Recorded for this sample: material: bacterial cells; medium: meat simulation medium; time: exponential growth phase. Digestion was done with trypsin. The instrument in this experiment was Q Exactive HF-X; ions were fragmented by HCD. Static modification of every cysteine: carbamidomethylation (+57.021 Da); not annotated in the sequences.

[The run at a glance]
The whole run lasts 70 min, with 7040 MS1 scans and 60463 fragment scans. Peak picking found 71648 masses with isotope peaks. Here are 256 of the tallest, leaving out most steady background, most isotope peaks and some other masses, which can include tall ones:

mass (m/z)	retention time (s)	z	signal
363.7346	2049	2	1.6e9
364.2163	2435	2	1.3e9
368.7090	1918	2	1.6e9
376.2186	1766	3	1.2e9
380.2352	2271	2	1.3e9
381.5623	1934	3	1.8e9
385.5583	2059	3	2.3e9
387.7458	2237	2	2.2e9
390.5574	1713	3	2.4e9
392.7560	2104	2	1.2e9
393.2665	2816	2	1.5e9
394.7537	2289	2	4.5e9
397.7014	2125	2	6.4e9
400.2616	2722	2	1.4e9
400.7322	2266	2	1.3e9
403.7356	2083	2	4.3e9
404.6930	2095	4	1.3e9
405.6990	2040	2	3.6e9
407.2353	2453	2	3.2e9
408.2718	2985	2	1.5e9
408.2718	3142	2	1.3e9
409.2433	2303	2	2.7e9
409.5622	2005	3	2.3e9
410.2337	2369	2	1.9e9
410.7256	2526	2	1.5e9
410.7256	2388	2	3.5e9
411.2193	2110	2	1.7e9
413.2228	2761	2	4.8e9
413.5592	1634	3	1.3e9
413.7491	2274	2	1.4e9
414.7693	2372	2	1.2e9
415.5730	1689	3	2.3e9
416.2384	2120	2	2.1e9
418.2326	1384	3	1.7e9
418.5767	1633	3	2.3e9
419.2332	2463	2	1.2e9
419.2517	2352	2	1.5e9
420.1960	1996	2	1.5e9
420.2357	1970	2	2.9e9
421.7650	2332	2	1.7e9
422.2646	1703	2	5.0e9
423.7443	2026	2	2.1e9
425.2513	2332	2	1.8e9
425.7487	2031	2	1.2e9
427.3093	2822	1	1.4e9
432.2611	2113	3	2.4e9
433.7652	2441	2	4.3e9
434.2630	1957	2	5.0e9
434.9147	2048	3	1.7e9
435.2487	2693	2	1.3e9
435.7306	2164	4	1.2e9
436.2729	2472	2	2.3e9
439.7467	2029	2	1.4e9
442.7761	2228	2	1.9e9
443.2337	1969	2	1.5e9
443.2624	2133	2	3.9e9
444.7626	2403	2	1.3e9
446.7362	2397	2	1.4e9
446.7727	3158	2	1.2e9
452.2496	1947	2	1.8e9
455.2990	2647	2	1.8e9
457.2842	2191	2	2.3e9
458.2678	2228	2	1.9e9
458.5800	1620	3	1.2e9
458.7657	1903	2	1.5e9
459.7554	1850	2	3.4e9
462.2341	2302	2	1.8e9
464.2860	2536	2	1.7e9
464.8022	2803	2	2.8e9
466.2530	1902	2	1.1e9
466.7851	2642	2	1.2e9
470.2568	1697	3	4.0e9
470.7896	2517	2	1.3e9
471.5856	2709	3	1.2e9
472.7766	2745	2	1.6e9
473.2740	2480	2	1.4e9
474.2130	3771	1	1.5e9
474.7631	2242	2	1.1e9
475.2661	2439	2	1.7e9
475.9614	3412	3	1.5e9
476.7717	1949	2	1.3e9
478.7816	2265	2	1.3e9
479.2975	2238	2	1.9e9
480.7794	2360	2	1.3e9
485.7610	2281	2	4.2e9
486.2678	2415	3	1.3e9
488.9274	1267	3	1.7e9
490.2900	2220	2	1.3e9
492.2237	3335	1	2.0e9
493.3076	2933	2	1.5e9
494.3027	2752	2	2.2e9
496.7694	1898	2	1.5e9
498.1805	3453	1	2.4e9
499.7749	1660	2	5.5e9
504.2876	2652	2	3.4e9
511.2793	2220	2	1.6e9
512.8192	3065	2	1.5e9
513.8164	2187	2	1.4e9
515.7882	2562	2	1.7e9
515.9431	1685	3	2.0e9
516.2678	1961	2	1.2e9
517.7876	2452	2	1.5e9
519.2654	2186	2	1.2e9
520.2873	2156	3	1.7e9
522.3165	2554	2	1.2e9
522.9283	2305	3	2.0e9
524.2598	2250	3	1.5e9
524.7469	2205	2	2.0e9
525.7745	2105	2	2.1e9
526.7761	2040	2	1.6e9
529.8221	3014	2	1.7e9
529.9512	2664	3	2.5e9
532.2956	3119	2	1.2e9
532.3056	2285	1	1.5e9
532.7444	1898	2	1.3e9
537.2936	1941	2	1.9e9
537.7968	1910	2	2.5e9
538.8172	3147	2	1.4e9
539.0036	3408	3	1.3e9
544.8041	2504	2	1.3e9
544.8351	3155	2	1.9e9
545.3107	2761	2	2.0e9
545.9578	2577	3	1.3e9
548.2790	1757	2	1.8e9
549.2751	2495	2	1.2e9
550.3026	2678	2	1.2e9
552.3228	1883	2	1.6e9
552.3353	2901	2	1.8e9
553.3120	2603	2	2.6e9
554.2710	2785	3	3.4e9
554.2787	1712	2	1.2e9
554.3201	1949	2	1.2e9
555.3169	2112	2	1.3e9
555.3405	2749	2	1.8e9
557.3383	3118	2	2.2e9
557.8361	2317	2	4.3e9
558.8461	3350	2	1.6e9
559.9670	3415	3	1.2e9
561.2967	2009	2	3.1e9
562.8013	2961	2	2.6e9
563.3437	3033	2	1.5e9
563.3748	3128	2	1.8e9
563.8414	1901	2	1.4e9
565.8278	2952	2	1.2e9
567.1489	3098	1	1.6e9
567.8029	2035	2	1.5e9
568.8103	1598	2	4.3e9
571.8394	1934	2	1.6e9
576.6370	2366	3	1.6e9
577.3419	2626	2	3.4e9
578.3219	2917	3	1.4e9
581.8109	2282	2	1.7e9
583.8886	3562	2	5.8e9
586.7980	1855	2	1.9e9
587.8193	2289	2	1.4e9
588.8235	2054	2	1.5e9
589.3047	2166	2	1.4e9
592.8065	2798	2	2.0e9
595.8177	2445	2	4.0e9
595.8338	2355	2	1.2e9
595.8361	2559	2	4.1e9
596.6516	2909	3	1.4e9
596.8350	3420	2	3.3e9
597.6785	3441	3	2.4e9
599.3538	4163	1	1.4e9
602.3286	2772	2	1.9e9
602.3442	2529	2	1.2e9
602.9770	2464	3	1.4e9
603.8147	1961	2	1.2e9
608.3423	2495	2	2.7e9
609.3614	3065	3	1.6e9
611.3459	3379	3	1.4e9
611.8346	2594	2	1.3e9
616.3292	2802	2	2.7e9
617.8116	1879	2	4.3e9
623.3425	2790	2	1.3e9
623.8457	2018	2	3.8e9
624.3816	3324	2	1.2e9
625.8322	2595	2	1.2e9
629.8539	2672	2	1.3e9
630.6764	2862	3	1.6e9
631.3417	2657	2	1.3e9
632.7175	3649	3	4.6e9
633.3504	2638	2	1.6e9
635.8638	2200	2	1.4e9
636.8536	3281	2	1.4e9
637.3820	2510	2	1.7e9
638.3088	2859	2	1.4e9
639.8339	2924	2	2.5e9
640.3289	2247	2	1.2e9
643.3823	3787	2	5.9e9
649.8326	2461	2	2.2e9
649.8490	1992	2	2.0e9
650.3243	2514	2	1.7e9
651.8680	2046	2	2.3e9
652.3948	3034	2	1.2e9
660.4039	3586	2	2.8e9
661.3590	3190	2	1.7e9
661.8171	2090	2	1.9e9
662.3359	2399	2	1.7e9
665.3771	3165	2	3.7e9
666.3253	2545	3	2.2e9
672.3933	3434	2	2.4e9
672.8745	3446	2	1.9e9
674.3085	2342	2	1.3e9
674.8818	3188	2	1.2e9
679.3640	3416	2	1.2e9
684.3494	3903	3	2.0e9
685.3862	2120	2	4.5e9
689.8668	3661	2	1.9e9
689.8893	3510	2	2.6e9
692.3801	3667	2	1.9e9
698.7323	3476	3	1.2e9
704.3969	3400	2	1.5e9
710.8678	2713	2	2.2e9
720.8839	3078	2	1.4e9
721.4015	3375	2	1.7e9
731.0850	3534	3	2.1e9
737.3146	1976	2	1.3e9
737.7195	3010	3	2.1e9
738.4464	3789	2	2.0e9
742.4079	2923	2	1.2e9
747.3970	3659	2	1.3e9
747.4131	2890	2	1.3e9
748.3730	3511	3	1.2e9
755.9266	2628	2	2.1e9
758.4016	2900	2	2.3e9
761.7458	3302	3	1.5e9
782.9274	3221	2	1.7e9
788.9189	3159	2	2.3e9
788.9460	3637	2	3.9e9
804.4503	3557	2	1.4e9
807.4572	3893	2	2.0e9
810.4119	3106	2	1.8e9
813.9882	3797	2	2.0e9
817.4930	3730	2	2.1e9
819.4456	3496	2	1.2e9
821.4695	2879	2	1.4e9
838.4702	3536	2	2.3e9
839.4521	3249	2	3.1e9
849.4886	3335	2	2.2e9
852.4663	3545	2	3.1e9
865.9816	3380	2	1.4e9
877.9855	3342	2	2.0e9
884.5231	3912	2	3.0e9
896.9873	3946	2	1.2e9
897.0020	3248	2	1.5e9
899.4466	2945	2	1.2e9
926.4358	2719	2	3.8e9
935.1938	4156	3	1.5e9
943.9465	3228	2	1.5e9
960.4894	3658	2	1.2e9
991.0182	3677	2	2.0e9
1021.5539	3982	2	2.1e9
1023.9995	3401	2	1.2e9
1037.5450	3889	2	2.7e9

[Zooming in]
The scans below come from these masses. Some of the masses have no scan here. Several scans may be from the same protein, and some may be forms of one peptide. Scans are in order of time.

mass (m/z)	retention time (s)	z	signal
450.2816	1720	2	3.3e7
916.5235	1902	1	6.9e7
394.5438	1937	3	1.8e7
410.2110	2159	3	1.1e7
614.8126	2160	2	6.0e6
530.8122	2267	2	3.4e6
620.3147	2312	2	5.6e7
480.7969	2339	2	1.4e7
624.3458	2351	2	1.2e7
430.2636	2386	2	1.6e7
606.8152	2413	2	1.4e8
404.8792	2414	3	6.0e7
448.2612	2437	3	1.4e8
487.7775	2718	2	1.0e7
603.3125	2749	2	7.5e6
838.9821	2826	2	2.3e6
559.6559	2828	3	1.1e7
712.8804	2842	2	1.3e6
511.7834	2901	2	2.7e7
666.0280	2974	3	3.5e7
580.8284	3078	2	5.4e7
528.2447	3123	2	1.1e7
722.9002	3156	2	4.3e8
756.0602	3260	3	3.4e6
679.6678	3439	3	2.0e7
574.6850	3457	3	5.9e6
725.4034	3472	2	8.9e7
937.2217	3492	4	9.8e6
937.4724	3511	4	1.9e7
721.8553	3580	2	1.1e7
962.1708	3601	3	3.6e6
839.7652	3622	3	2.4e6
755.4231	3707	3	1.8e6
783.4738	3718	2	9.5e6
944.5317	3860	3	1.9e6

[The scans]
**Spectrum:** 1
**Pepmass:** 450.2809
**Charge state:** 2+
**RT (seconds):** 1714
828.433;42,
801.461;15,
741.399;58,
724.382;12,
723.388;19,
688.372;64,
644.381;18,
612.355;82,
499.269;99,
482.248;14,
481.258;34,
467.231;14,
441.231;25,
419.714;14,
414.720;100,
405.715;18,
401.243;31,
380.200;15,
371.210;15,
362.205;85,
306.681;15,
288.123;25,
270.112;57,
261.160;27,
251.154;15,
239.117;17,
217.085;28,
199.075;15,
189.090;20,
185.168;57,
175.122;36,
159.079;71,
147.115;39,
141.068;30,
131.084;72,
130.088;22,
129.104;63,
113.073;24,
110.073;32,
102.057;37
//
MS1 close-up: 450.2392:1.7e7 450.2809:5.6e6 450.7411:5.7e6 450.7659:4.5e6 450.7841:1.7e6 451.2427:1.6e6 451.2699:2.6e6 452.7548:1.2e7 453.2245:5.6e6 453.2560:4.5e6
Fragment annotation:
102.057: imm E
175.122: y1
306.681: b5²⁺
481.258: b4-H2O
482.248: b4-NH3
499.269: b4
612.355: b5
644.381: y5
Candidate sequences:
1. VRNELIR (prob. 0.60)
Protein: Asparagine--tRNA ligase (asnC, A0A1D2K913), if the peptide is right

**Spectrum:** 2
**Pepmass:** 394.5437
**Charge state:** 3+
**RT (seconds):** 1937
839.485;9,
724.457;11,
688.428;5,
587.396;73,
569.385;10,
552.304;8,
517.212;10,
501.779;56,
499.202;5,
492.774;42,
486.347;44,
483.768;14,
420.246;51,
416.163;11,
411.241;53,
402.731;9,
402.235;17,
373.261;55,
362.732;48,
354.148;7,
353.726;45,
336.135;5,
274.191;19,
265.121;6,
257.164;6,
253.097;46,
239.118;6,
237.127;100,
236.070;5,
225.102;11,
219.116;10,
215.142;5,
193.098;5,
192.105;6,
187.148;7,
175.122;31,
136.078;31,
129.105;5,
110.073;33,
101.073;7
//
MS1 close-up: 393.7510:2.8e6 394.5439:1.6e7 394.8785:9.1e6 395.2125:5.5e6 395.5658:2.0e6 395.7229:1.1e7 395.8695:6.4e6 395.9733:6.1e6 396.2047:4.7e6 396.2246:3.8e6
Fragment annotation: none made
Candidate sequences: no reliable match

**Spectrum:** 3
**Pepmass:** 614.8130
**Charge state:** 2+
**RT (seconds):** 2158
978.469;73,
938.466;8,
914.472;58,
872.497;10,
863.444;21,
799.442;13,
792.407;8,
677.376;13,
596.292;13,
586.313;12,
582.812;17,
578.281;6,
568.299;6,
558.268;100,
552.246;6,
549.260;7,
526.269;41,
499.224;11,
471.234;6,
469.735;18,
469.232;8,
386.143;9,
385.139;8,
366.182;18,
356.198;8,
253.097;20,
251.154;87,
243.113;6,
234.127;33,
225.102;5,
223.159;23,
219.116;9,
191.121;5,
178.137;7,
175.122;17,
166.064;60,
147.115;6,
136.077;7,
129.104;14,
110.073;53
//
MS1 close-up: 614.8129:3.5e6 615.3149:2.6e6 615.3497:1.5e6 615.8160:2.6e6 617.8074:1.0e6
Fragment annotation:
110.073: imm H
175.122: y1
223.159: a2
225.102: int. HD-CO
251.154: b2
253.097: int. HD
366.182: b3
526.269: y9-CH4SO²⁺
549.260: y9-H2O²⁺
552.246: b5
558.268: y9²⁺
582.812: prec-CH4SO²⁺
677.376: y5
792.407: y6
799.442: y7-CH4SO
863.444: y7
914.472: y8-CH4SO
978.469: y8
Candidate sequences:
1. IHDADLM[+15.9949]LER (prob. 0.99)
Protein: Asparagine--tRNA ligase (asnC, A0A1D2K913)

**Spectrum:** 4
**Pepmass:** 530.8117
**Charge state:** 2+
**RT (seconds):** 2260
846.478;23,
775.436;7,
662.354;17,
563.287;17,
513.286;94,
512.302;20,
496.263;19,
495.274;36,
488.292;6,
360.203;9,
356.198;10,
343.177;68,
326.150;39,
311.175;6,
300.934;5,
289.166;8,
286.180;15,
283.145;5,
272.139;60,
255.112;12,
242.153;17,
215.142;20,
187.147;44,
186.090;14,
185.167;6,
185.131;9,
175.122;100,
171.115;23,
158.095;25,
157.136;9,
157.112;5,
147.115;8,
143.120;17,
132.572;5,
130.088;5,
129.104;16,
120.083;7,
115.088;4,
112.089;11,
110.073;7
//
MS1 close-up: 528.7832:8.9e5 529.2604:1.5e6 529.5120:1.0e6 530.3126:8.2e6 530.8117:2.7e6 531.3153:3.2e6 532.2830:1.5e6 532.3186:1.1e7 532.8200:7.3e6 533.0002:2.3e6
Fragment annotation:
129.104: y1-H2O
130.088: y1-NH3
147.115: y1
187.147: a2
215.142: b2
286.180: b3
563.287: y7
662.354: y8
775.436: y9
846.478: y10
Candidate sequences:
1. TIALVGSSGAGK (prob. 0.90)
Protein: Small ribosomal subunit biogenesis GTPase RsgA (rsgA, A0A1D2KSK8)

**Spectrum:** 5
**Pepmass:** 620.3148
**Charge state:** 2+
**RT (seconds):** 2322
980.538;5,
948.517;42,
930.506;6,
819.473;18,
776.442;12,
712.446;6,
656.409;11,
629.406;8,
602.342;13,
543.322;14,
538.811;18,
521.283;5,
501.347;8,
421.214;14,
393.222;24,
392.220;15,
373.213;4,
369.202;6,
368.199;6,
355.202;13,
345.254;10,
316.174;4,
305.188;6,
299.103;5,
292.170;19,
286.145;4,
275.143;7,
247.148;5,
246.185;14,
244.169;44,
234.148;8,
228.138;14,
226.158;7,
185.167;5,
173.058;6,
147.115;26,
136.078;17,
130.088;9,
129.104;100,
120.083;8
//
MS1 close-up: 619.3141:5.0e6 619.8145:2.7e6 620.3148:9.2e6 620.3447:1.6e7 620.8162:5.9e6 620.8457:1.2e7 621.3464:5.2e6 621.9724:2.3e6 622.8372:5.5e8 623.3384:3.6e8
Fragment annotation:
120.083: imm F
129.104: y1-H2O
130.088: y1-NH3
147.115: y1
173.058: b2
246.185: y2
299.103: b4-H2O
345.254: y3
501.347: y5
629.406: y6
712.446: y7-CH4SO
776.442: y7
980.538: y9
Candidate sequences:
1. DGSGFM[+15.9949]QGVVVK (prob. 0.99)
Protein: Asparagine--tRNA ligase (asnC, A0A1D2K913)

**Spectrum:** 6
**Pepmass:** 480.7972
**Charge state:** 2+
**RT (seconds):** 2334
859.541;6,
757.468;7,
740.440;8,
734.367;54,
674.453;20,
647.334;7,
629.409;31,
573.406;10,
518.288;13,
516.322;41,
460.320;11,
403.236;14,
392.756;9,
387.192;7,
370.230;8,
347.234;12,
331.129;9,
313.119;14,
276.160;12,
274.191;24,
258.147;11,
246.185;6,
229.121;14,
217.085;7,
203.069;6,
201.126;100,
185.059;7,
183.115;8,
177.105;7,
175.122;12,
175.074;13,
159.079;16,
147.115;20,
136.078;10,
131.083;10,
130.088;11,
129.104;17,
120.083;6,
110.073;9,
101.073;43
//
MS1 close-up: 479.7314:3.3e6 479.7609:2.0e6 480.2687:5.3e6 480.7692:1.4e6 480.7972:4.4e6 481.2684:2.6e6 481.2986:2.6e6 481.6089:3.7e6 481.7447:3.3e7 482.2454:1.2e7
Fragment annotation:
101.073: imm Q
129.104: y1-H2O
130.088: y1-NH3
131.083: a2
147.115: y1
159.079: b2
246.185: y2
347.234: y3
392.756: y7-H2O²⁺
460.320: y4
573.406: y5
674.453: y6
859.541: y8
Candidate sequences:
1. TGQTILTVK (prob. 0.99)
Protein: MmcQ/YjbR family DNA-binding protein (CNY62_05000, A0A1D2K3R9)

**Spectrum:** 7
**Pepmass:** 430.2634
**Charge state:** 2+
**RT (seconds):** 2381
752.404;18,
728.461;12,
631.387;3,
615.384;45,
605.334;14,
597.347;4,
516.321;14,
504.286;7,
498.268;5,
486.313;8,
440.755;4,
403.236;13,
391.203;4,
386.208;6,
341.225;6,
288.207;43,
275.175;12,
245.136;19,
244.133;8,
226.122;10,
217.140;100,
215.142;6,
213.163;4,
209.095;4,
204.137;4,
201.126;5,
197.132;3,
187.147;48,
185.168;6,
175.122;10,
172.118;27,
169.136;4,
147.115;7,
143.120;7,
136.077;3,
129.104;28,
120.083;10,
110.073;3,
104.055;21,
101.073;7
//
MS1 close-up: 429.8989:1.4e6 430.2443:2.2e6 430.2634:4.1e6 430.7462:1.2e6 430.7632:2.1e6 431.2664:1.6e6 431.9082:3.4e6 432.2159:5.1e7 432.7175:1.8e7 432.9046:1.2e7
Fragment annotation:
101.073: imm Q
104.055: imm M
129.104: y1-H2O
147.115: y1
185.168: int. IV-CO
204.137: y2
213.163: int. IV
217.140: a2
245.136: b2
275.175: y3
341.225: int. VLQ
386.208: y4-NH3
403.236: y4
516.321: y5
Candidate sequences:
1. MIVLQAGK (prob. 0.99)
Protein: Energy-coupling factor transporter ATP-binding protein EcfA2 (ecfAB, A0A1D2KUS5)

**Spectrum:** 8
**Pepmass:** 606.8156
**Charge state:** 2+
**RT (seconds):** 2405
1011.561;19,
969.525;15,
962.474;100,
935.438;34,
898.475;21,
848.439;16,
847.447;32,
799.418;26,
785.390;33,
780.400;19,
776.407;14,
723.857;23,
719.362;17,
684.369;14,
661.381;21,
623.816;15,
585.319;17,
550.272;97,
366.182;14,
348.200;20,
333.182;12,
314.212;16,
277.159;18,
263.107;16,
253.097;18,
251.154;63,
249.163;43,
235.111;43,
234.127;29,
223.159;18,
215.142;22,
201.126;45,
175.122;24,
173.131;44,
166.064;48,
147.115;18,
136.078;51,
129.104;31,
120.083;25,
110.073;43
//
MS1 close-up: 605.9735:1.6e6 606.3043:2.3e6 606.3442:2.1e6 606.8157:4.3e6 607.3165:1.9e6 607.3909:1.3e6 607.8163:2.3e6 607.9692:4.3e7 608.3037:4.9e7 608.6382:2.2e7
Relative to scan 3, the neutral mass is about 15.99 Da lighter. Recurring here: scan 3's b2, b3 and y1. Shifted by that mass, divided by the ion's charge: that scan's y5 to 661.381, y6 to 776.407, y7 to 847.447, y8 to 962.474, y9²⁺ to 550.272.
Fragment annotation:
110.073: imm H
175.122: y1
223.159: a2
251.154: b2
366.182: b3
550.272: y9²⁺
661.381: y5
776.407: y6
847.447: y7
962.474: y8
Candidate sequences:
1. IHDADLMLER (prob. 0.99)
Protein: Asparagine--tRNA ligase (asnC, A0A1D2K913)

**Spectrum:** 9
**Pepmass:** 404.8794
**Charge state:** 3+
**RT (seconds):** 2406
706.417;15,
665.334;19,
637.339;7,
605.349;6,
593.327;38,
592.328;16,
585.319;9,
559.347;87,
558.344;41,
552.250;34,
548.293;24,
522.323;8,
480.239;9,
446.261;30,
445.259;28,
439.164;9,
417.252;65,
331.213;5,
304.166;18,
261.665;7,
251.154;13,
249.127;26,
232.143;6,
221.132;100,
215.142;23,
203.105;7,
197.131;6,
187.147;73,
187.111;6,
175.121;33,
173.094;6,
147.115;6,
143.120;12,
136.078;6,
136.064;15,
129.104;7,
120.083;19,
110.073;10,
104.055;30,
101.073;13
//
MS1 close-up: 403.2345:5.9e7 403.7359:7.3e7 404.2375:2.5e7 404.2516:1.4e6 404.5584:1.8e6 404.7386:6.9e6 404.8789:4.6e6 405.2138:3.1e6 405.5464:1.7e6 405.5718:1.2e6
Relative to scan 3, the neutral mass is about 16.00 Da lighter. Shared peaks include scan 3's b2, b5 and y1.
Fragment annotation:
104.055: imm M
110.073: imm H
175.121: y1
251.154: b2
304.166: y2
417.252: y3
439.164: int. HDAD
548.293: y4
552.250: b5
637.339: a6
665.334: b6
Candidate sequences:
1. IHDADLMLER (prob. 0.99)
Protein: Asparagine--tRNA ligase (asnC, A0A1D2K913)

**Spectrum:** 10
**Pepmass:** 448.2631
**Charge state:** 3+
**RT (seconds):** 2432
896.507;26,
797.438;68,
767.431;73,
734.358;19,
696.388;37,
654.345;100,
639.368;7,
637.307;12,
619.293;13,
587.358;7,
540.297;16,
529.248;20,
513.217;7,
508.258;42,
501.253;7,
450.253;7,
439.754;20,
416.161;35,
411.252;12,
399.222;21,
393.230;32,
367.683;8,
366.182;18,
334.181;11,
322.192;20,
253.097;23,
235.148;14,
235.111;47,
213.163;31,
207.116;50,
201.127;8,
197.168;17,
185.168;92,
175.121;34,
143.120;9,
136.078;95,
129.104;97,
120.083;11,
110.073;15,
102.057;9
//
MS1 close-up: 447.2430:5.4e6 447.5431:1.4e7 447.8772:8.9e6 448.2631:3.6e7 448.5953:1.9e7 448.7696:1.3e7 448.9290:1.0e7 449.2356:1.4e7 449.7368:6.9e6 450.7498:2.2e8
Fragment annotation:
102.057: imm E
110.073: imm H
136.078: imm Y
175.121: y1
185.168: a2
213.163: b2
334.181: int. VAY
366.182: int. VEH
399.222: y7²⁺
411.252: y3
439.754: y8-H2O²⁺
540.297: y4
639.368: y5
696.388: y6
797.438: y7
896.507: y8
Candidate sequences:
1. LVAYVTGVEHVR (prob. 0.99)
Protein: Asparagine--tRNA ligase (asnC, A0A1D2K913)

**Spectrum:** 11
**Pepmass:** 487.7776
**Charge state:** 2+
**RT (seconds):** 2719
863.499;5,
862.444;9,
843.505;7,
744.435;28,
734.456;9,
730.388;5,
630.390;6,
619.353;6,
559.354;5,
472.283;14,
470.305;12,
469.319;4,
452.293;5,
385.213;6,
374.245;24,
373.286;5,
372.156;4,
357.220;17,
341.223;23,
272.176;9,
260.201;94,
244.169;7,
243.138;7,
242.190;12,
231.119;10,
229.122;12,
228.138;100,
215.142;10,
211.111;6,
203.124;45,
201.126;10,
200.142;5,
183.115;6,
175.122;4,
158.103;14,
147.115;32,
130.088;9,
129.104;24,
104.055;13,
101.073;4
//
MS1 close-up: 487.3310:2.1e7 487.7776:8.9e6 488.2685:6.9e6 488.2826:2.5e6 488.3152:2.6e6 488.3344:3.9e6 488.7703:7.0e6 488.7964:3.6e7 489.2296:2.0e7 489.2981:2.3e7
Fragment annotation:
104.055: imm M
129.104: y1-H2O
130.088: y1-NH3
147.115: y1
203.124: a2
215.142: int. EL-CO
231.119: b2
242.190: y2-H2O
243.138: int. EL
260.201: y2
372.156: int. NAGE
373.286: y3
559.354: y5
630.390: y6
744.435: y7
843.505: y8
Candidate sequences:
1. MVNAGELLK (prob. 0.99)
Protein: MmcQ/YjbR family DNA-binding protein (CNY62_05000, A0A1D2K3R9)

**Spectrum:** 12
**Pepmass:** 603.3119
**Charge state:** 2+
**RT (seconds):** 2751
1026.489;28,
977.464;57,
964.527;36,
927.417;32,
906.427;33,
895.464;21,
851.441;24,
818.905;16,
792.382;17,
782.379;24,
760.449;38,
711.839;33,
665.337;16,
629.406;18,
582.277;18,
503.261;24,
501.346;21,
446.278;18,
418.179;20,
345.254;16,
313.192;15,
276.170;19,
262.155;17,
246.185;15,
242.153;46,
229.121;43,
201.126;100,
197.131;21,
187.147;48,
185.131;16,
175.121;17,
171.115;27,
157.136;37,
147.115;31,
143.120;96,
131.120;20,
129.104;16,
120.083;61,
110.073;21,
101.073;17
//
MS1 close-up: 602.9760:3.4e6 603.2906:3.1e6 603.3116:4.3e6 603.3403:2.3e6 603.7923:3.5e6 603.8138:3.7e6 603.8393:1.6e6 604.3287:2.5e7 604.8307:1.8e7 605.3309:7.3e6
Fragment annotation:
101.073: imm Q
120.083: imm F
129.104: y1-H2O
147.115: y1
246.185: y2
345.254: y3
501.346: y5
629.406: y6
760.449: y7
Candidate sequences:
1. D[-18.0106]GSGFMQGVVVK (prob. 0.40)
2. DGS[-18.0106]GFMQGVVVK (prob. 0.30)
These differ only in where the modification sits.
Protein: Asparagine--tRNA ligase (asnC, A0A1D2K913), if the peptide is right

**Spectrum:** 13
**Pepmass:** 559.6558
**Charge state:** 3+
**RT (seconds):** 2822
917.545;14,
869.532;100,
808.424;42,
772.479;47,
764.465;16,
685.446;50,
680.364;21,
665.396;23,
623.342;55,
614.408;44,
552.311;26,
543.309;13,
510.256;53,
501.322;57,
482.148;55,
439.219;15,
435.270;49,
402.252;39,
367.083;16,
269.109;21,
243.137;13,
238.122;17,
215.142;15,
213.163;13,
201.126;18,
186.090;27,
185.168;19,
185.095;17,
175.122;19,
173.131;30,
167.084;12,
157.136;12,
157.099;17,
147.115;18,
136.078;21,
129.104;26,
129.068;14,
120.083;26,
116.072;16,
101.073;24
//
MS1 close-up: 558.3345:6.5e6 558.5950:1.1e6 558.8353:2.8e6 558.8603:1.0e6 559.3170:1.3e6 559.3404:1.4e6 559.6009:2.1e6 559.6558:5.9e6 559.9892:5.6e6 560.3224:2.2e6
Fragment annotation:
101.073: imm Q
157.099: int. PS-CO
167.084: int. PS-H2O
175.122: y1
185.095: int. PS
185.168: int. LV-CO
186.090: int. GQ
213.163: int. LV
269.109: b2
402.252: y3
435.270: y8²⁺
439.219: b4
501.322: y4
510.256: b5
614.408: y5
623.342: b6
680.364: b7
685.446: y6
772.479: y7
808.424: b8
869.532: y8
Candidate sequences:
1. MHGLAIGQPSALVVQR (prob. 0.99)
Protein: Energy-coupling factor transporter ATP-binding protein EcfA2 (ecfAB, A0A1D2KUS5)

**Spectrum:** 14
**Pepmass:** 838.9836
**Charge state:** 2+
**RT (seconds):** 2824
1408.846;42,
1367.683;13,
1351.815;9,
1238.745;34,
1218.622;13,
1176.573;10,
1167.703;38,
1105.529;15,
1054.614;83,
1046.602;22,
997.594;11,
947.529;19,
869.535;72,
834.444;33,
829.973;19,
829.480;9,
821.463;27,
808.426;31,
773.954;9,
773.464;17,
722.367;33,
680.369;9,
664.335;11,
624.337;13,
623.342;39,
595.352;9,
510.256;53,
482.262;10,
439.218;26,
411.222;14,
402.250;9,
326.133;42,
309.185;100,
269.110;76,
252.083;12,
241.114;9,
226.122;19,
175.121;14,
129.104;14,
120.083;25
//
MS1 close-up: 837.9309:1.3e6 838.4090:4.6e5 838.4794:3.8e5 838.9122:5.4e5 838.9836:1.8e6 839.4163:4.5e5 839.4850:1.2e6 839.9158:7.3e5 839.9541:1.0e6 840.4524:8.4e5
The same neutral mass as scan 13, at another charge and at about the same time. Recurring here: that scan's b4, b5, b6, b7, b8, y1, y3 and y8.
Fragment annotation:
175.121: y1
226.122: int. QP
241.114: a2
269.110: b2
326.133: b3
402.250: y3
411.222: a4
439.218: b4
482.262: a5
510.256: b5
623.342: b6
680.369: b7
773.464: y15²⁺
808.426: b8
829.973: prec-H2O²⁺
869.535: y8
997.594: y9
1054.614: y10
1167.703: y11
1238.745: y12
1351.815: y13
1408.846: y14
Candidate sequences:
1. MHGLAIGQPSALVVQR (prob. 0.99)
Protein: Energy-coupling factor transporter ATP-binding protein EcfA2 (ecfAB, A0A1D2KUS5)
Likely also present: MGNQSIVIGITGGTGSGK, 2+, precursor 838.95. Ions: y8 664.335, y10 834.444, y11 947.529, y12 1046.602

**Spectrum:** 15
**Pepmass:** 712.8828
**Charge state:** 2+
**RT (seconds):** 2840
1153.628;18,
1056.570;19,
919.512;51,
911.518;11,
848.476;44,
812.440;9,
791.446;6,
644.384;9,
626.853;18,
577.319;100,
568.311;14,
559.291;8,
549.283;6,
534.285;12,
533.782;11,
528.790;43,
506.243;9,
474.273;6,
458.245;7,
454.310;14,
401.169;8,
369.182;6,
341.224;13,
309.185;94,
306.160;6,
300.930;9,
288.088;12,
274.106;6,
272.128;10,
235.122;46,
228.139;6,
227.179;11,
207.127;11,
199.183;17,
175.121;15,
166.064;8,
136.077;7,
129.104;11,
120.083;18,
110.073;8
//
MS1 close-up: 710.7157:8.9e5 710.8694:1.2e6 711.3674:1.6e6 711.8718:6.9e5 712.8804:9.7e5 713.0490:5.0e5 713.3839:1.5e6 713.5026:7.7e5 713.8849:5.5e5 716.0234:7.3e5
Fragment annotation:
110.073: imm H
120.083: imm F
175.121: y1
207.127: int. PH-CO
228.139: int. GLG
235.122: int. PH
272.128: b3
306.160: int. PHA
341.224: int. GLGL
369.182: b4
474.273: y4
506.243: b5
528.790: y10²⁺
568.311: y11-H2O²⁺
577.319: y11²⁺
626.853: y12²⁺
644.384: y6
791.446: y7
848.476: y8
919.512: y9
1056.570: y10
1153.628: y11
Candidate sequences:
1. GDVPHAGFGLGLER (prob. 0.99)
Protein: Asparagine--tRNA ligase (asnC, A0A1D2K913)

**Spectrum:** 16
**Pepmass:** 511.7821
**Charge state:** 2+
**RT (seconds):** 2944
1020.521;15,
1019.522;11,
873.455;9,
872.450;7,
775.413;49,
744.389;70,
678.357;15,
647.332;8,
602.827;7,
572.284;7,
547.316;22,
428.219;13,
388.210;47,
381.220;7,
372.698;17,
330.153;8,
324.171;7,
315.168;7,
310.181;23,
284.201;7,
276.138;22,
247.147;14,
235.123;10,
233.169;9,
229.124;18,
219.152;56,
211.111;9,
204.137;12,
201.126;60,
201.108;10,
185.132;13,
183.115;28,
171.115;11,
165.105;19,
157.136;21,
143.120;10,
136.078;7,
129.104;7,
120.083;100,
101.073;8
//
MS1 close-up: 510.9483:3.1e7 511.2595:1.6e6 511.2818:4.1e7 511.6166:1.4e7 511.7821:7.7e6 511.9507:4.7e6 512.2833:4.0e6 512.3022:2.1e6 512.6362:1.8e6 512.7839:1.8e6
Fragment annotation: none made
Candidate sequences: unassigned

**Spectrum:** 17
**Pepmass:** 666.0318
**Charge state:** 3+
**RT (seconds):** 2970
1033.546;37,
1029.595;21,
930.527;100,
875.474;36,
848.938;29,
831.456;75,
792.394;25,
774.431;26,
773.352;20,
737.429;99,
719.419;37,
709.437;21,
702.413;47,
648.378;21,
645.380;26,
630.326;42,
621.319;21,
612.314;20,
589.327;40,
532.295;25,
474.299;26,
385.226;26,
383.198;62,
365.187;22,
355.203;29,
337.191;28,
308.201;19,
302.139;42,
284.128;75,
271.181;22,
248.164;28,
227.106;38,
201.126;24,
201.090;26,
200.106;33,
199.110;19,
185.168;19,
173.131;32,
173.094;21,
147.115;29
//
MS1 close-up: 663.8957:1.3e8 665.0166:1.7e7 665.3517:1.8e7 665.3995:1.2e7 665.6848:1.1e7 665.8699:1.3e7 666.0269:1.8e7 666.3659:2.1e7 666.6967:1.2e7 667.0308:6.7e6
Fragment annotation:
147.115: y1
248.164: y2
284.128: int. PEG
308.201: b3
385.226: y3
532.295: y4
621.319: y11-H2O²⁺
630.326: y11²⁺
645.380: y5
648.378: b7-H2O
709.437: a8
719.419: b8-H2O
737.429: b8
774.431: y6
875.474: y7
1033.546: y9
Candidate sequences:
1. PPILTGSAPEGTTELFHTK (prob. 0.99)
Protein: Asparagine--tRNA ligase (asnC, A0A1D2K913)

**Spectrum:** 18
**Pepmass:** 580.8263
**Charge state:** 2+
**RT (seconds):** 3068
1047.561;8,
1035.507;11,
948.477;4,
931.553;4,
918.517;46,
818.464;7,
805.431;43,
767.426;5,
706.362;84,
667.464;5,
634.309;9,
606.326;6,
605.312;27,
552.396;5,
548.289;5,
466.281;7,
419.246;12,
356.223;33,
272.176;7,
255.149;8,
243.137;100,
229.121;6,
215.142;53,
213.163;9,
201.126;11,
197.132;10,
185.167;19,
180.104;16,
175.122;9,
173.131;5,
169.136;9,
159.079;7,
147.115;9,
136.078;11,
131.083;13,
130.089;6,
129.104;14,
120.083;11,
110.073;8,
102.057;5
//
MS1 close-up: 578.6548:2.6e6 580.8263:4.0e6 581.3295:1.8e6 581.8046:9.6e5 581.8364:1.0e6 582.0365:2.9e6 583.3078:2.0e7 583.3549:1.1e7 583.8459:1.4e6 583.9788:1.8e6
Fragment annotation:
102.057: imm E
120.083: imm F
131.083: int. TG-CO
159.079: int. TG
173.131: int. VT-CO
175.122: y1
185.167: int. LV-CO
201.126: int. VT
213.163: int. LV
215.142: a2
243.137: b2
255.149: y2-NH3
272.176: y2
356.223: b3
419.246: y3
548.289: y4
605.312: y5
706.362: y6
805.431: y7
918.517: y8
1047.561: y9
Candidate sequences:
1. LELVTGEFPR (prob. 0.99)
Protein: Asparagine--tRNA ligase (asnC, A0A1D2K913)

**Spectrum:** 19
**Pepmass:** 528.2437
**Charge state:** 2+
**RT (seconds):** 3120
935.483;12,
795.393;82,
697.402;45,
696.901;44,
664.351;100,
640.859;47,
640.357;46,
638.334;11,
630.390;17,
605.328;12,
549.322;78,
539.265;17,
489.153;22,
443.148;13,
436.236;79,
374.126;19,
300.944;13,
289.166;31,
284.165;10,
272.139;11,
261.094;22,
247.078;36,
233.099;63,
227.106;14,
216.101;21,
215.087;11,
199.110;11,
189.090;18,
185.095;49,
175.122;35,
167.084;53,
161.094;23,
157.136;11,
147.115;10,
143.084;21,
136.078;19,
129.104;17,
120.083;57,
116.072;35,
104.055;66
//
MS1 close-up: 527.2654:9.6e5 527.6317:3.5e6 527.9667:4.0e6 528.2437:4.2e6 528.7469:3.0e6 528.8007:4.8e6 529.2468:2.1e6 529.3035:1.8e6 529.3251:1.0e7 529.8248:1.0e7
Fragment annotation:
104.055: imm M
120.083: imm F
175.122: y1
233.099: a2
247.078: int. MD
261.094: b2
272.139: y2-NH3
289.166: y2
374.126: b3-H2O
436.236: y3
489.153: b4-H2O
549.322: y4
664.351: y5
795.393: y6
Candidate sequences:
1. EMMDLFNR (prob. 0.99)
Protein: Energy-coupling factor transporter ATP-binding protein EcfA2 (ecfAB, A0A1D2KUS5)

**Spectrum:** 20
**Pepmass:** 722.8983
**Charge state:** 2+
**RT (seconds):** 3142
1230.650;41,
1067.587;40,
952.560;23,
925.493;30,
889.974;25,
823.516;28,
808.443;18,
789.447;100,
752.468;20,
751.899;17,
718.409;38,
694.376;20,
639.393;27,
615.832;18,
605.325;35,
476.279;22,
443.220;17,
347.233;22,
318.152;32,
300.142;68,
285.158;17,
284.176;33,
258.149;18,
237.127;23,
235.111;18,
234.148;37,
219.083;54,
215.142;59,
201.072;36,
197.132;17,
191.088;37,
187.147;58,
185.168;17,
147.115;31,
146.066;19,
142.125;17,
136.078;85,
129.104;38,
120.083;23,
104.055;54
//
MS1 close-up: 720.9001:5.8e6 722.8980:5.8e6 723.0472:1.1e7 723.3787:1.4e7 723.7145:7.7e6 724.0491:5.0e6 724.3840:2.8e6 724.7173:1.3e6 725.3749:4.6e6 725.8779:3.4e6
Fragment annotation:
129.104: y1-H2O
136.078: imm Y
147.115: y1
187.147: a2
197.132: b2-H2O
215.142: b2
284.176: y2
443.220: int. EAIE
615.832: y10²⁺
639.393: y5
823.516: y7
952.560: y8
1067.587: y9
1230.650: y10
Candidate sequences:
1. ITYDEAIELLHK (prob. 0.99)
Protein: Asparagine--tRNA ligase (asnC, A0A1D2K913)

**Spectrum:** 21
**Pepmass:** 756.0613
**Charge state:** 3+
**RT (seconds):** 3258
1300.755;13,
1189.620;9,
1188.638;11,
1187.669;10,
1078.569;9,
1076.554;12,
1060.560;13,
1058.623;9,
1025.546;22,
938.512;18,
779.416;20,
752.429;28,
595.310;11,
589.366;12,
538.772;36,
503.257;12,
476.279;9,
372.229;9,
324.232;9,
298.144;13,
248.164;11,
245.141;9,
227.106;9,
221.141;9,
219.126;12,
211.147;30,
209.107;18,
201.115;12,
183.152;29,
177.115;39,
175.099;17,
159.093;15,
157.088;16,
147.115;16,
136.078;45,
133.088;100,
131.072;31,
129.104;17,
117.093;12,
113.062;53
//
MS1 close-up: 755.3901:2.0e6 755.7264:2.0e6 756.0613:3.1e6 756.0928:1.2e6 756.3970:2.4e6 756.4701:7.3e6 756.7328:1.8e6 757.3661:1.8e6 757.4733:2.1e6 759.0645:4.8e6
Fragment annotation:
129.104: y1-H2O
136.078: imm Y
147.115: y1
159.093: imm W
211.147: b2-NH3
248.164: y2
298.144: int. PEA
476.279: y4
503.257: b9²⁺
589.366: y5
752.429: y6
779.416: b7
938.512: y7
1025.546: y8
1076.554: b10
Candidate sequences:
1. VKEHGLDPEAYSWYLDITK via the M+2 peak (prob. 0.99)
Protein: Asparagine--tRNA ligase (asnC, A0A1D2K913)

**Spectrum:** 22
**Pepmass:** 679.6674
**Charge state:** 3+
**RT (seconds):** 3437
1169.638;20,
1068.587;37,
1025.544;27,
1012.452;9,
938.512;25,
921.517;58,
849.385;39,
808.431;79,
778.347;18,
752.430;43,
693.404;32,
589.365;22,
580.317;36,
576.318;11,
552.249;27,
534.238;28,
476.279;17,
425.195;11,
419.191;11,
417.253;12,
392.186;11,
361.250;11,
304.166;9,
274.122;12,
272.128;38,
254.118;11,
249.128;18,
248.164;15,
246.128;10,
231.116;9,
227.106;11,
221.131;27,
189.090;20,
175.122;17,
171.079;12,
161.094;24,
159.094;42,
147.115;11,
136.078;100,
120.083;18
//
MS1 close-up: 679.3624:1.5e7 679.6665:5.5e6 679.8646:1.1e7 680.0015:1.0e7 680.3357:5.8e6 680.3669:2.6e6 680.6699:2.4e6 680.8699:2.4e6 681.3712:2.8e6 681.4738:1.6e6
Fragment annotation:
136.078: imm Y
147.115: y1
159.094: imm W
227.106: int. PE
246.128: int. SW-CO
248.164: y2
274.122: int. SW
361.250: y3
392.186: int. YLD
425.195: b8²⁺
476.279: y4
534.238: b5-H2O
552.249: b5
589.365: y5
752.430: y6
778.347: b7
849.385: b8
938.512: y7
1012.452: b9
1025.544: y8
Candidate sequences:
1. EHGLDPEAYSWYLDITK (prob. 0.99)
Protein: Asparagine--tRNA ligase (asnC, A0A1D2K913)
Likely also present: TSTFLDIYIER, 2+, precursor 679.36. Ions: y1 175.122, b2 189.090, y2 304.166, y3 417.253, y4 580.317, y5 693.404, y6 808.431, y7 921.517, y8 1068.587, y9 1169.638

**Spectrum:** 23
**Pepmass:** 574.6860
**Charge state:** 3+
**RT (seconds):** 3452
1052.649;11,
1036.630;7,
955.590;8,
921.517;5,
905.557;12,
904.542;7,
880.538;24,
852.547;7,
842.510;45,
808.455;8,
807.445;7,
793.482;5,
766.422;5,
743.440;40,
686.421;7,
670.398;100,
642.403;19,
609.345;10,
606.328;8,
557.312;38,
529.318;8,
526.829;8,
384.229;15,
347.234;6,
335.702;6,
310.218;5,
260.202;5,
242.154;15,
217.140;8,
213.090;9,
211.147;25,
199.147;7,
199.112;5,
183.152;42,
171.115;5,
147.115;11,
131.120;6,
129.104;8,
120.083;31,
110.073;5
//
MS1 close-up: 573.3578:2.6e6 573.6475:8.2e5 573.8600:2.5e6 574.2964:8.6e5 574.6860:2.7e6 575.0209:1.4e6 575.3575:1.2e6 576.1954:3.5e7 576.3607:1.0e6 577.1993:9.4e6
Fragment annotation:
129.104: y1-H2O
147.115: y1
171.115: int. GL
183.152: int. LP-CO
211.147: int. LP
260.202: y2
310.218: int. PIV
335.702: b6²⁺
347.234: y3
384.229: b7²⁺
526.829: y10²⁺
529.318: a5
557.312: b5
642.403: a6
670.398: b6
686.421: y6
743.440: y7
842.510: y8
852.547: a8
880.538: b8
955.590: y9
1036.630: b10
1052.649: y10
Candidate sequences:
1. RAESLLPIVGLPESIK (prob. 0.99)
Protein: Energy-coupling factor transporter ATP-binding protein EcfA2 (ecfAB, A0A1D2KUS5)

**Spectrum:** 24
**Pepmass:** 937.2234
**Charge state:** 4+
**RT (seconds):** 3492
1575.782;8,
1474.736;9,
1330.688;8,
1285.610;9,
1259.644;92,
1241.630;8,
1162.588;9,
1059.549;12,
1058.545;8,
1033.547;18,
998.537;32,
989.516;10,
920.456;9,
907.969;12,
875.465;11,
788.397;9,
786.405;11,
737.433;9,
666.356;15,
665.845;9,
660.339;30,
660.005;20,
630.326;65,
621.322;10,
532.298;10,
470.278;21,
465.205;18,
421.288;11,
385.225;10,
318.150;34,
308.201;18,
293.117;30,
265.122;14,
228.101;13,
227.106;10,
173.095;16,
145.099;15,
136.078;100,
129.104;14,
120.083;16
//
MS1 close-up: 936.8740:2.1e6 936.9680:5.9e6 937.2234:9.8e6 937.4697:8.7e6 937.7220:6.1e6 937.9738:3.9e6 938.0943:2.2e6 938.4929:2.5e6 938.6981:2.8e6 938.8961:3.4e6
Fragment annotation:
120.083: imm F
129.104: y1-H2O
136.078: imm Y
145.099: a2
173.095: b2
227.106: int. PE
265.122: int. TY
293.117: int. YE
308.201: int. PPI
318.150: b3-H2O
385.225: y3
421.288: int. PPIL
465.205: b4
532.298: y4
621.322: y11-H2O²⁺
630.326: y11²⁺
665.845: y12²⁺
788.397: y15²⁺
998.537: y19²⁺
1033.547: y9
1162.588: y10
1241.630: y11-H2O
1259.644: y11
1330.688: y12
1474.736: y14
1575.782: y15
Candidate sequences:
1. ATYEFFNDNGFTKVDPPILTGSAPEGTTELFHTK via the M+1 peak (prob. 0.75)
2. ATYEFFNDN[+0.9840]GFTKVDPPILTGSAPEGTTELFHTK (prob. 0.15)
Deamidation and a 13C precursor both add about 1 Da.
Protein: Asparagine--tRNA ligase (asnC, A0A1D2K913)

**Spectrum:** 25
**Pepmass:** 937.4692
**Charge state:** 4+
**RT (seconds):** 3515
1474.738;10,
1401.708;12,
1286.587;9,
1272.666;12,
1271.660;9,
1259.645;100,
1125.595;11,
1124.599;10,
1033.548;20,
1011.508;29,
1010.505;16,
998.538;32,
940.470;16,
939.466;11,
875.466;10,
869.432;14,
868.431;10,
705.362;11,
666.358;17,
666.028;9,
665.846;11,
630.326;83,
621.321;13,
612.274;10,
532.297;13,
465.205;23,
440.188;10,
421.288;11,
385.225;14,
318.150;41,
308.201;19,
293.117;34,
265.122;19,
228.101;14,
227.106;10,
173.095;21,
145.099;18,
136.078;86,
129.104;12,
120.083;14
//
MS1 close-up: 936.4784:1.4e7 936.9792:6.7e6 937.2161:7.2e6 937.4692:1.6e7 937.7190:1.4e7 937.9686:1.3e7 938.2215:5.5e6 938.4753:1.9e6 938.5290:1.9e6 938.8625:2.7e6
Fragment annotation:
120.083: imm F
129.104: y1-H2O
136.078: imm Y
145.099: a2
173.095: b2
227.106: int. PE
265.122: int. TY
293.117: int. YE
308.201: int. PPI
318.150: b3-H2O
385.225: y3
421.288: int. PPIL
440.188: int. YEF
465.205: b4
532.297: y4
612.274: b5
621.321: y11-H2O²⁺
630.326: y11²⁺
665.846: y12²⁺
666.028: y19³⁺
666.358: y19³⁺ iso1
998.538: y19²⁺
1033.548: y9
1259.645: y11
1474.738: y14
Candidate sequences:
1. ATYEFFNDN[+0.9840]GFTKVDPPILTGSAPEGTTELFHTK via the M+1 peak (prob. 0.65)
2. ATYEFFN[+0.9840]DNGFTKVDPPILTGSAPEGTTELFHTK via the M+1 peak (prob. 0.15)
3. ATYEFFNDNGFTKVDPPILTGSAPEGTTELFHTK via the M+2 peak (prob. 0.10)
Deamidation and a 13C precursor both add about 1 Da.
Protein: Asparagine--tRNA ligase (asnC, A0A1D2K913)

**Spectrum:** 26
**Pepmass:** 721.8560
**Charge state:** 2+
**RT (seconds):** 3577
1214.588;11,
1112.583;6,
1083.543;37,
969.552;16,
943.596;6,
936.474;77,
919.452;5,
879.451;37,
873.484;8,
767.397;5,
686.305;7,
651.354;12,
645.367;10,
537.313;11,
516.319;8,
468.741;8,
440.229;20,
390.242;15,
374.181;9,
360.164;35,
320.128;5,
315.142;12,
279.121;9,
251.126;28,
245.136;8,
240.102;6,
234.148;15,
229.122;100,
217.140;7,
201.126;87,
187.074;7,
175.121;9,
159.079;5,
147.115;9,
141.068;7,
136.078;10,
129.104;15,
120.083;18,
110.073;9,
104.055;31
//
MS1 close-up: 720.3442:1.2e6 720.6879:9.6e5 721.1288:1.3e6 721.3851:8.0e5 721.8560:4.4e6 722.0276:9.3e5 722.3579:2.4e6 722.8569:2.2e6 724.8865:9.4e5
Fragment annotation:
104.055: imm M
120.083: imm F
129.104: y1-H2O
147.115: y1
201.126: a2
217.140: int. IM-CO
229.122: b2
234.148: y2
245.136: int. IM
251.126: int. MF-CO
279.121: int. MF
360.164: b3
390.242: y4
440.229: y8²⁺
468.741: y9²⁺
537.313: y5
651.354: y6
879.451: y8
919.452: y9-NH3
936.474: y9
1083.543: y10
1214.588: y11
Candidate sequences:
1. DIMFGPMNFGVSK (prob. 0.99)
Protein: Energy-coupling factor transporter ATP-binding protein EcfA2 (ecfAB, A0A1D2KUS5)

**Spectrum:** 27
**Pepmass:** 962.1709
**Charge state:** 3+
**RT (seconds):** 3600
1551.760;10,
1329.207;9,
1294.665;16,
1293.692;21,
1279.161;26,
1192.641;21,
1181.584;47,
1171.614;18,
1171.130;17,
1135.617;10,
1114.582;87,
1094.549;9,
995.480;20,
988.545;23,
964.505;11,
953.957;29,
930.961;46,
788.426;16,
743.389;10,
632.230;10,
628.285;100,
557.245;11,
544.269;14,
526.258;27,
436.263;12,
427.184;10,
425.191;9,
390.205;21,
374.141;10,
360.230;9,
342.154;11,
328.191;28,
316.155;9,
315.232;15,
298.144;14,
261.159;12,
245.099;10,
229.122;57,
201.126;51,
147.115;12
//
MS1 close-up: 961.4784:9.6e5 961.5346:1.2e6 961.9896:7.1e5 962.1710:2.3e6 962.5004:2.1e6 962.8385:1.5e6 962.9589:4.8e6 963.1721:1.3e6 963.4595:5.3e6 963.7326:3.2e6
Fragment annotation:
147.115: y1
201.126: a2
229.122: b2
261.159: y3
298.144: int. VSE-H2O
316.155: int. VSE
328.191: b3
360.230: y4
526.258: b5-H2O
544.269: b5
1114.582: y21²⁺
1171.130: y22²⁺
1279.161: y24²⁺
Candidate sequences:
1. DIVSELPGAMIVHKDEWGADTFLVGGK (prob. 0.90)
Protein: MmcQ/YjbR family DNA-binding protein (CNY62_05000, A0A1D2K3R9)
Likely also present: M[+15.9949]PEEETGFSLGDLLGADK, 2+, precursor 962.96. Ions: b2 245.099, b3 374.141, y4 390.205, b5 632.230, y8 788.426, y10 988.545, y11 1135.617, y12 1192.641, y13 1293.692

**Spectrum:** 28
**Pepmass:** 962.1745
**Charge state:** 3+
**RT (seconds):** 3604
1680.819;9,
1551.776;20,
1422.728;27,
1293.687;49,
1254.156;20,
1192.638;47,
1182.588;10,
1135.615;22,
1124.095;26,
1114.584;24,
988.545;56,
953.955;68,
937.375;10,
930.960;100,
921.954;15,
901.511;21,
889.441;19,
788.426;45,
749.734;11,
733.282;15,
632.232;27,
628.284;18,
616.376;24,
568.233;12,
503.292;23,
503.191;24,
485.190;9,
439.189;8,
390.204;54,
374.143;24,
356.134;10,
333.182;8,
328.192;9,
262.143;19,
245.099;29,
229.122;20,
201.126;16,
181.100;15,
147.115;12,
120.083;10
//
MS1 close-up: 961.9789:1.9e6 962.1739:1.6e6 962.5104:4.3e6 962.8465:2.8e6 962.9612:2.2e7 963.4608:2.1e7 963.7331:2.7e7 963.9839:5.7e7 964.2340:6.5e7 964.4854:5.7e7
Same precursor as scan 27 and at about the same time. The peaks in common include scan 27's b2, b3, y1 and y21²⁺.
Fragment annotation:
120.083: imm F
147.115: y1
201.126: a2
229.122: b2
328.192: b3
1114.584: y21²⁺
Candidate sequences:
1. DIVSELPGAMIVHKDEWGADTFLVGGK (prob. 0.60)
Protein: MmcQ/YjbR family DNA-binding protein (CNY62_05000, A0A1D2K3R9), if the peptide is right

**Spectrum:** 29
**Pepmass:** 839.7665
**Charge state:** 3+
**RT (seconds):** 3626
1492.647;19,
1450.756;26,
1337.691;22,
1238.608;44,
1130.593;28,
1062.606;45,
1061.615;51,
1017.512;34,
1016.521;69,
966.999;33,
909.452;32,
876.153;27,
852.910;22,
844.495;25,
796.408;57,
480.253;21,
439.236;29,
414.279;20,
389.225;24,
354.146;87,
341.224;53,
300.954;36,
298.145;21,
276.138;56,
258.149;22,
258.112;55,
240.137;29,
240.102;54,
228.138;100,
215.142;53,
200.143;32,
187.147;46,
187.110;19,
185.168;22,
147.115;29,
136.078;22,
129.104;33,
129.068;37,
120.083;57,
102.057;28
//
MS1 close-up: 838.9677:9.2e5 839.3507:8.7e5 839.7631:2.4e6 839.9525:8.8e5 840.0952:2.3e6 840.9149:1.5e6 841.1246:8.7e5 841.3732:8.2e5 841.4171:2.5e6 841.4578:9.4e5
Fragment annotation:
102.057: a1
120.083: imm F
129.104: y1-H2O
147.115: y1
240.102: b2-H2O
258.112: b2
354.146: b3-H2O
480.253: y4
796.408: y21³⁺
852.910: y15²⁺
909.452: y16²⁺
1016.521: y18²⁺
1492.647: y13
Candidate sequences:
1. EQNITIILVTHNMDDVAEFADK via the M+1 peak (prob. 0.90)
Protein: Energy-coupling factor transporter ATP-binding protein EcfA2 (ecfAB, A0A1D2KUS5)

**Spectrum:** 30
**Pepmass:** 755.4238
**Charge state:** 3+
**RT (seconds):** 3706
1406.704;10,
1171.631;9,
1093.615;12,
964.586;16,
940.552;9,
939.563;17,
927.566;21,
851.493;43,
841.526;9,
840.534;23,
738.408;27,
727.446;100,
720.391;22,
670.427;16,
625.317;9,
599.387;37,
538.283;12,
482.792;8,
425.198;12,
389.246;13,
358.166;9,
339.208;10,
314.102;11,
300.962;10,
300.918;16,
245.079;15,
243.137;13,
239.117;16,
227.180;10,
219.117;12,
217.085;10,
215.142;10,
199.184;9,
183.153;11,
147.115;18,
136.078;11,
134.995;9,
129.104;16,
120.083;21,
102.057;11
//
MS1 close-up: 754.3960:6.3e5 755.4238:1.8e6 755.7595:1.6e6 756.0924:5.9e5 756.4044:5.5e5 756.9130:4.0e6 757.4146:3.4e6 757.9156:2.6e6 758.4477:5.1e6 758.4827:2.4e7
Fragment annotation:
102.057: imm E
129.104: y1-H2O
147.115: y1
199.184: int. IL-CO
215.142: int. LE-CO
217.085: int. ES
227.180: int. IL
239.117: b2
243.137: int. LE
245.079: int. ED
339.208: int. IGAP
358.166: int. LED
389.246: y3
425.198: b3
482.792: b8²⁺
538.283: b4
599.387: y5
625.317: b5
670.427: y6
720.391: b6-H2O
727.446: y7
738.408: b6
840.534: y8
851.493: b7
927.566: y9
964.586: b8
1093.615: b9
1171.631: y11
1406.704: b12-H2O
Candidate sequences:
1. THWISILLEDESIGAPIIEK (prob. 0.99)
Protein: MmcQ/YjbR family DNA-binding protein (CNY62_05000, A0A1D2K3R9)

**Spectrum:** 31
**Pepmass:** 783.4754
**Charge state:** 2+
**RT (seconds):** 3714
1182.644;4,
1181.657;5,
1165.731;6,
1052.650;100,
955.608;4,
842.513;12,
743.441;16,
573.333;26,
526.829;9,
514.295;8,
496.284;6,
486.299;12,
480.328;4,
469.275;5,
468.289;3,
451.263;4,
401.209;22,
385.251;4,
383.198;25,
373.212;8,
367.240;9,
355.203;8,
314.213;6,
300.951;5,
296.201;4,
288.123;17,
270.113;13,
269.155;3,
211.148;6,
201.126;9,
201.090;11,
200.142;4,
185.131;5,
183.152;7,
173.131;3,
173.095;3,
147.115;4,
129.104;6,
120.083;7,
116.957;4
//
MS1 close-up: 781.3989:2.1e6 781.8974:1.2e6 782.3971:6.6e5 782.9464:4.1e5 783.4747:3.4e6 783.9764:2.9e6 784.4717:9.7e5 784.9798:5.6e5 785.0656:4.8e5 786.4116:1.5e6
Compared with scan 23, this peptide measures about 156.10 Da lighter. The peaks in common include scan 23's y1, y7, y8, y10 and y10²⁺. Shifted by that mass: scan 23's b5 to 401.209 (b4 here), b6 to 514.295 (b5 here).
Fragment annotation:
129.104: y1-H2O
147.115: y1
173.095: a2
173.131: int. SL-CO
183.152: int. LP-CO
201.090: b2
201.126: int. SL
211.148: int. LP
270.113: b3-H2O
288.123: b3
296.201: int. SLL-H2O
314.213: int. SLL
367.240: int. PIVG
373.212: a4
383.198: b4-H2O
401.209: b4
480.328: int. PIVGL
486.299: a5
496.284: b5-H2O
514.295: b5
526.829: y10²⁺
573.333: y5
743.441: y7
842.513: y8
1052.650: y10
1165.731: y11
Candidate sequences:
1. AESLLPIVGLPESIK (prob. 0.99)
Protein: Energy-coupling factor transporter ATP-binding protein EcfA2 (ecfAB, A0A1D2KUS5)

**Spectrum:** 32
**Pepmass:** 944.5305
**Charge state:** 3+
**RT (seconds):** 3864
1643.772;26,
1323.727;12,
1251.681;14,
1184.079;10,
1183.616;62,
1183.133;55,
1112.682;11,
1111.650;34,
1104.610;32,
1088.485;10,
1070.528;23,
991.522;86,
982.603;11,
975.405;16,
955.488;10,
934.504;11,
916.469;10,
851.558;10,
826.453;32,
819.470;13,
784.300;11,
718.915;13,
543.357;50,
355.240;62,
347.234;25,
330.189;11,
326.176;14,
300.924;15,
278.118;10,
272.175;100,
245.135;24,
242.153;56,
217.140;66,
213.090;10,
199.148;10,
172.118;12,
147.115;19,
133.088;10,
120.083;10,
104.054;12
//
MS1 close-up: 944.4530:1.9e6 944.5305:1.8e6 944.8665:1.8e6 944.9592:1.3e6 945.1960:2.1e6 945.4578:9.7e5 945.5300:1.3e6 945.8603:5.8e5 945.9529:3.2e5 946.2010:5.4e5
Fragment annotation:
104.054: imm M
242.153: int. IAG
272.175: y2
326.176: int. PDI
355.240: int. VAIA
718.915: b14²⁺
826.453: y8
851.558: b9
982.603: b10
1070.528: y10
1111.650: b11
1183.616: y11
1323.727: b13
Candidate sequences:
1. RVAIAGVLAMEPDILVLDEPTAGLDPR (prob. 0.90)
Protein: Energy-coupling factor transporter ATP-binding protein EcfA2 (ecfAB, A0A1D2KUS5)

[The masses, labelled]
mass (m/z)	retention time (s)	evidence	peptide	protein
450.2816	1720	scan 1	VRNELIR (uncertain)	asnC, if the peptide is right
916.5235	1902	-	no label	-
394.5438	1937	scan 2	no label	-
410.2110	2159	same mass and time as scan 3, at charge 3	IHDADLM[+15.9949]LER	asnC
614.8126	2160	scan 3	IHDADLM[+15.9949]LER	asnC
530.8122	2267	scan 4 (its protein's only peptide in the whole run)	TIALVGSSGAGK	rsgA (rests on one peptide)
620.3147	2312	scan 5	DGSGFM[+15.9949]QGVVVK	asnC
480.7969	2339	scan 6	TGQTILTVK	MmcQ/YjbR family DNA-binding protein (A0A1D2K3R9)
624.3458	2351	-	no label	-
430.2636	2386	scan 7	MIVLQAGK	ecfAB
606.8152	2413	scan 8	IHDADLMLER	asnC
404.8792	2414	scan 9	IHDADLMLER	asnC
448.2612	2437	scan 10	LVAYVTGVEHVR	asnC
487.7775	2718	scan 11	MVNAGELLK	MmcQ/YjbR family DNA-binding protein (A0A1D2K3R9)
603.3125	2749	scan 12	D[-18.0106]GSGFMQGVVVK (only a guess)	asnC, if the peptide is right
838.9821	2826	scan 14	MHGLAIGQPSALVVQR	ecfAB
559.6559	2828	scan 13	MHGLAIGQPSALVVQR	ecfAB
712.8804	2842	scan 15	GDVPHAGFGLGLER	asnC
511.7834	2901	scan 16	no label	-
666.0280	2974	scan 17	PPILTGSAPEGTTELFHTK	asnC
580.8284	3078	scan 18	LELVTGEFPR	asnC
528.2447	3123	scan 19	EMMDLFNR	ecfAB
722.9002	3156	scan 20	ITYDEAIELLHK	asnC
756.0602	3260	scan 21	VKEHGLDPEAYSWYLDITK via the M+2 peak	asnC
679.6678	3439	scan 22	EHGLDPEAYSWYLDITK	asnC
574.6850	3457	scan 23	RAESLLPIVGLPESIK	ecfAB
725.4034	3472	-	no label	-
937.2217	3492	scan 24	ATYEFFNDNGFTKVDPPILTGSAPEGTTELFHTK via the M+1 peak (uncertain)	asnC
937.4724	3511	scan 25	ATYEFFNDN[+0.9840]GFTKVDPPILTGSAPEGTTELFHTK via the M+1 peak (uncertain)	asnC
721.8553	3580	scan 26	DIMFGPMNFGVSK	ecfAB
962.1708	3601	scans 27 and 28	DIVSELPGAMIVHKDEWGADTFLVGGK	MmcQ/YjbR family DNA-binding protein (A0A1D2K3R9)
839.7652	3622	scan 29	EQNITIILVTHNMDDVAEFADK via the M+1 peak	ecfAB
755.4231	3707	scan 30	THWISILLEDESIGAPIIEK	MmcQ/YjbR family DNA-binding protein (A0A1D2K3R9)
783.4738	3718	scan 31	AESLLPIVGLPESIK	ecfAB
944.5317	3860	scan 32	RVAIAGVLAMEPDILVLDEPTAGLDPR	ecfAB

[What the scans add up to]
- Scans 3, 5, 8, 9, 10, 15, 17, 18, 20, 21, 22, 24 and 25: 10 peptides of Asparagine--tRNA ligase (asnC, A0A1D2K913). These scans cover residues 38-49, 139-172, 267-288, 361-389 and 391-416 of its 430 residues. Scans 1 and 12 may belong here too.
- Scans 6, 11, 27 and 30: 4 peptides of MmcQ/YjbR family DNA-binding protein (CNY62_05000, A0A1D2K3R9). These scans cover residues 1-36, 46-54 and 79-98 of its 122 residues. Scan 28 may belong here too.
- Scans 7, 13, 14, 19, 23, 26, 29, 31 and 32: 8 peptides of Energy-coupling factor transporter ATP-binding protein EcfA2 (ecfAB, A0A1D2KUS5). These scans cover residues 106-118, 124-139, 153-179, 183-190, 194-223 and 240-255 of its 290 residues.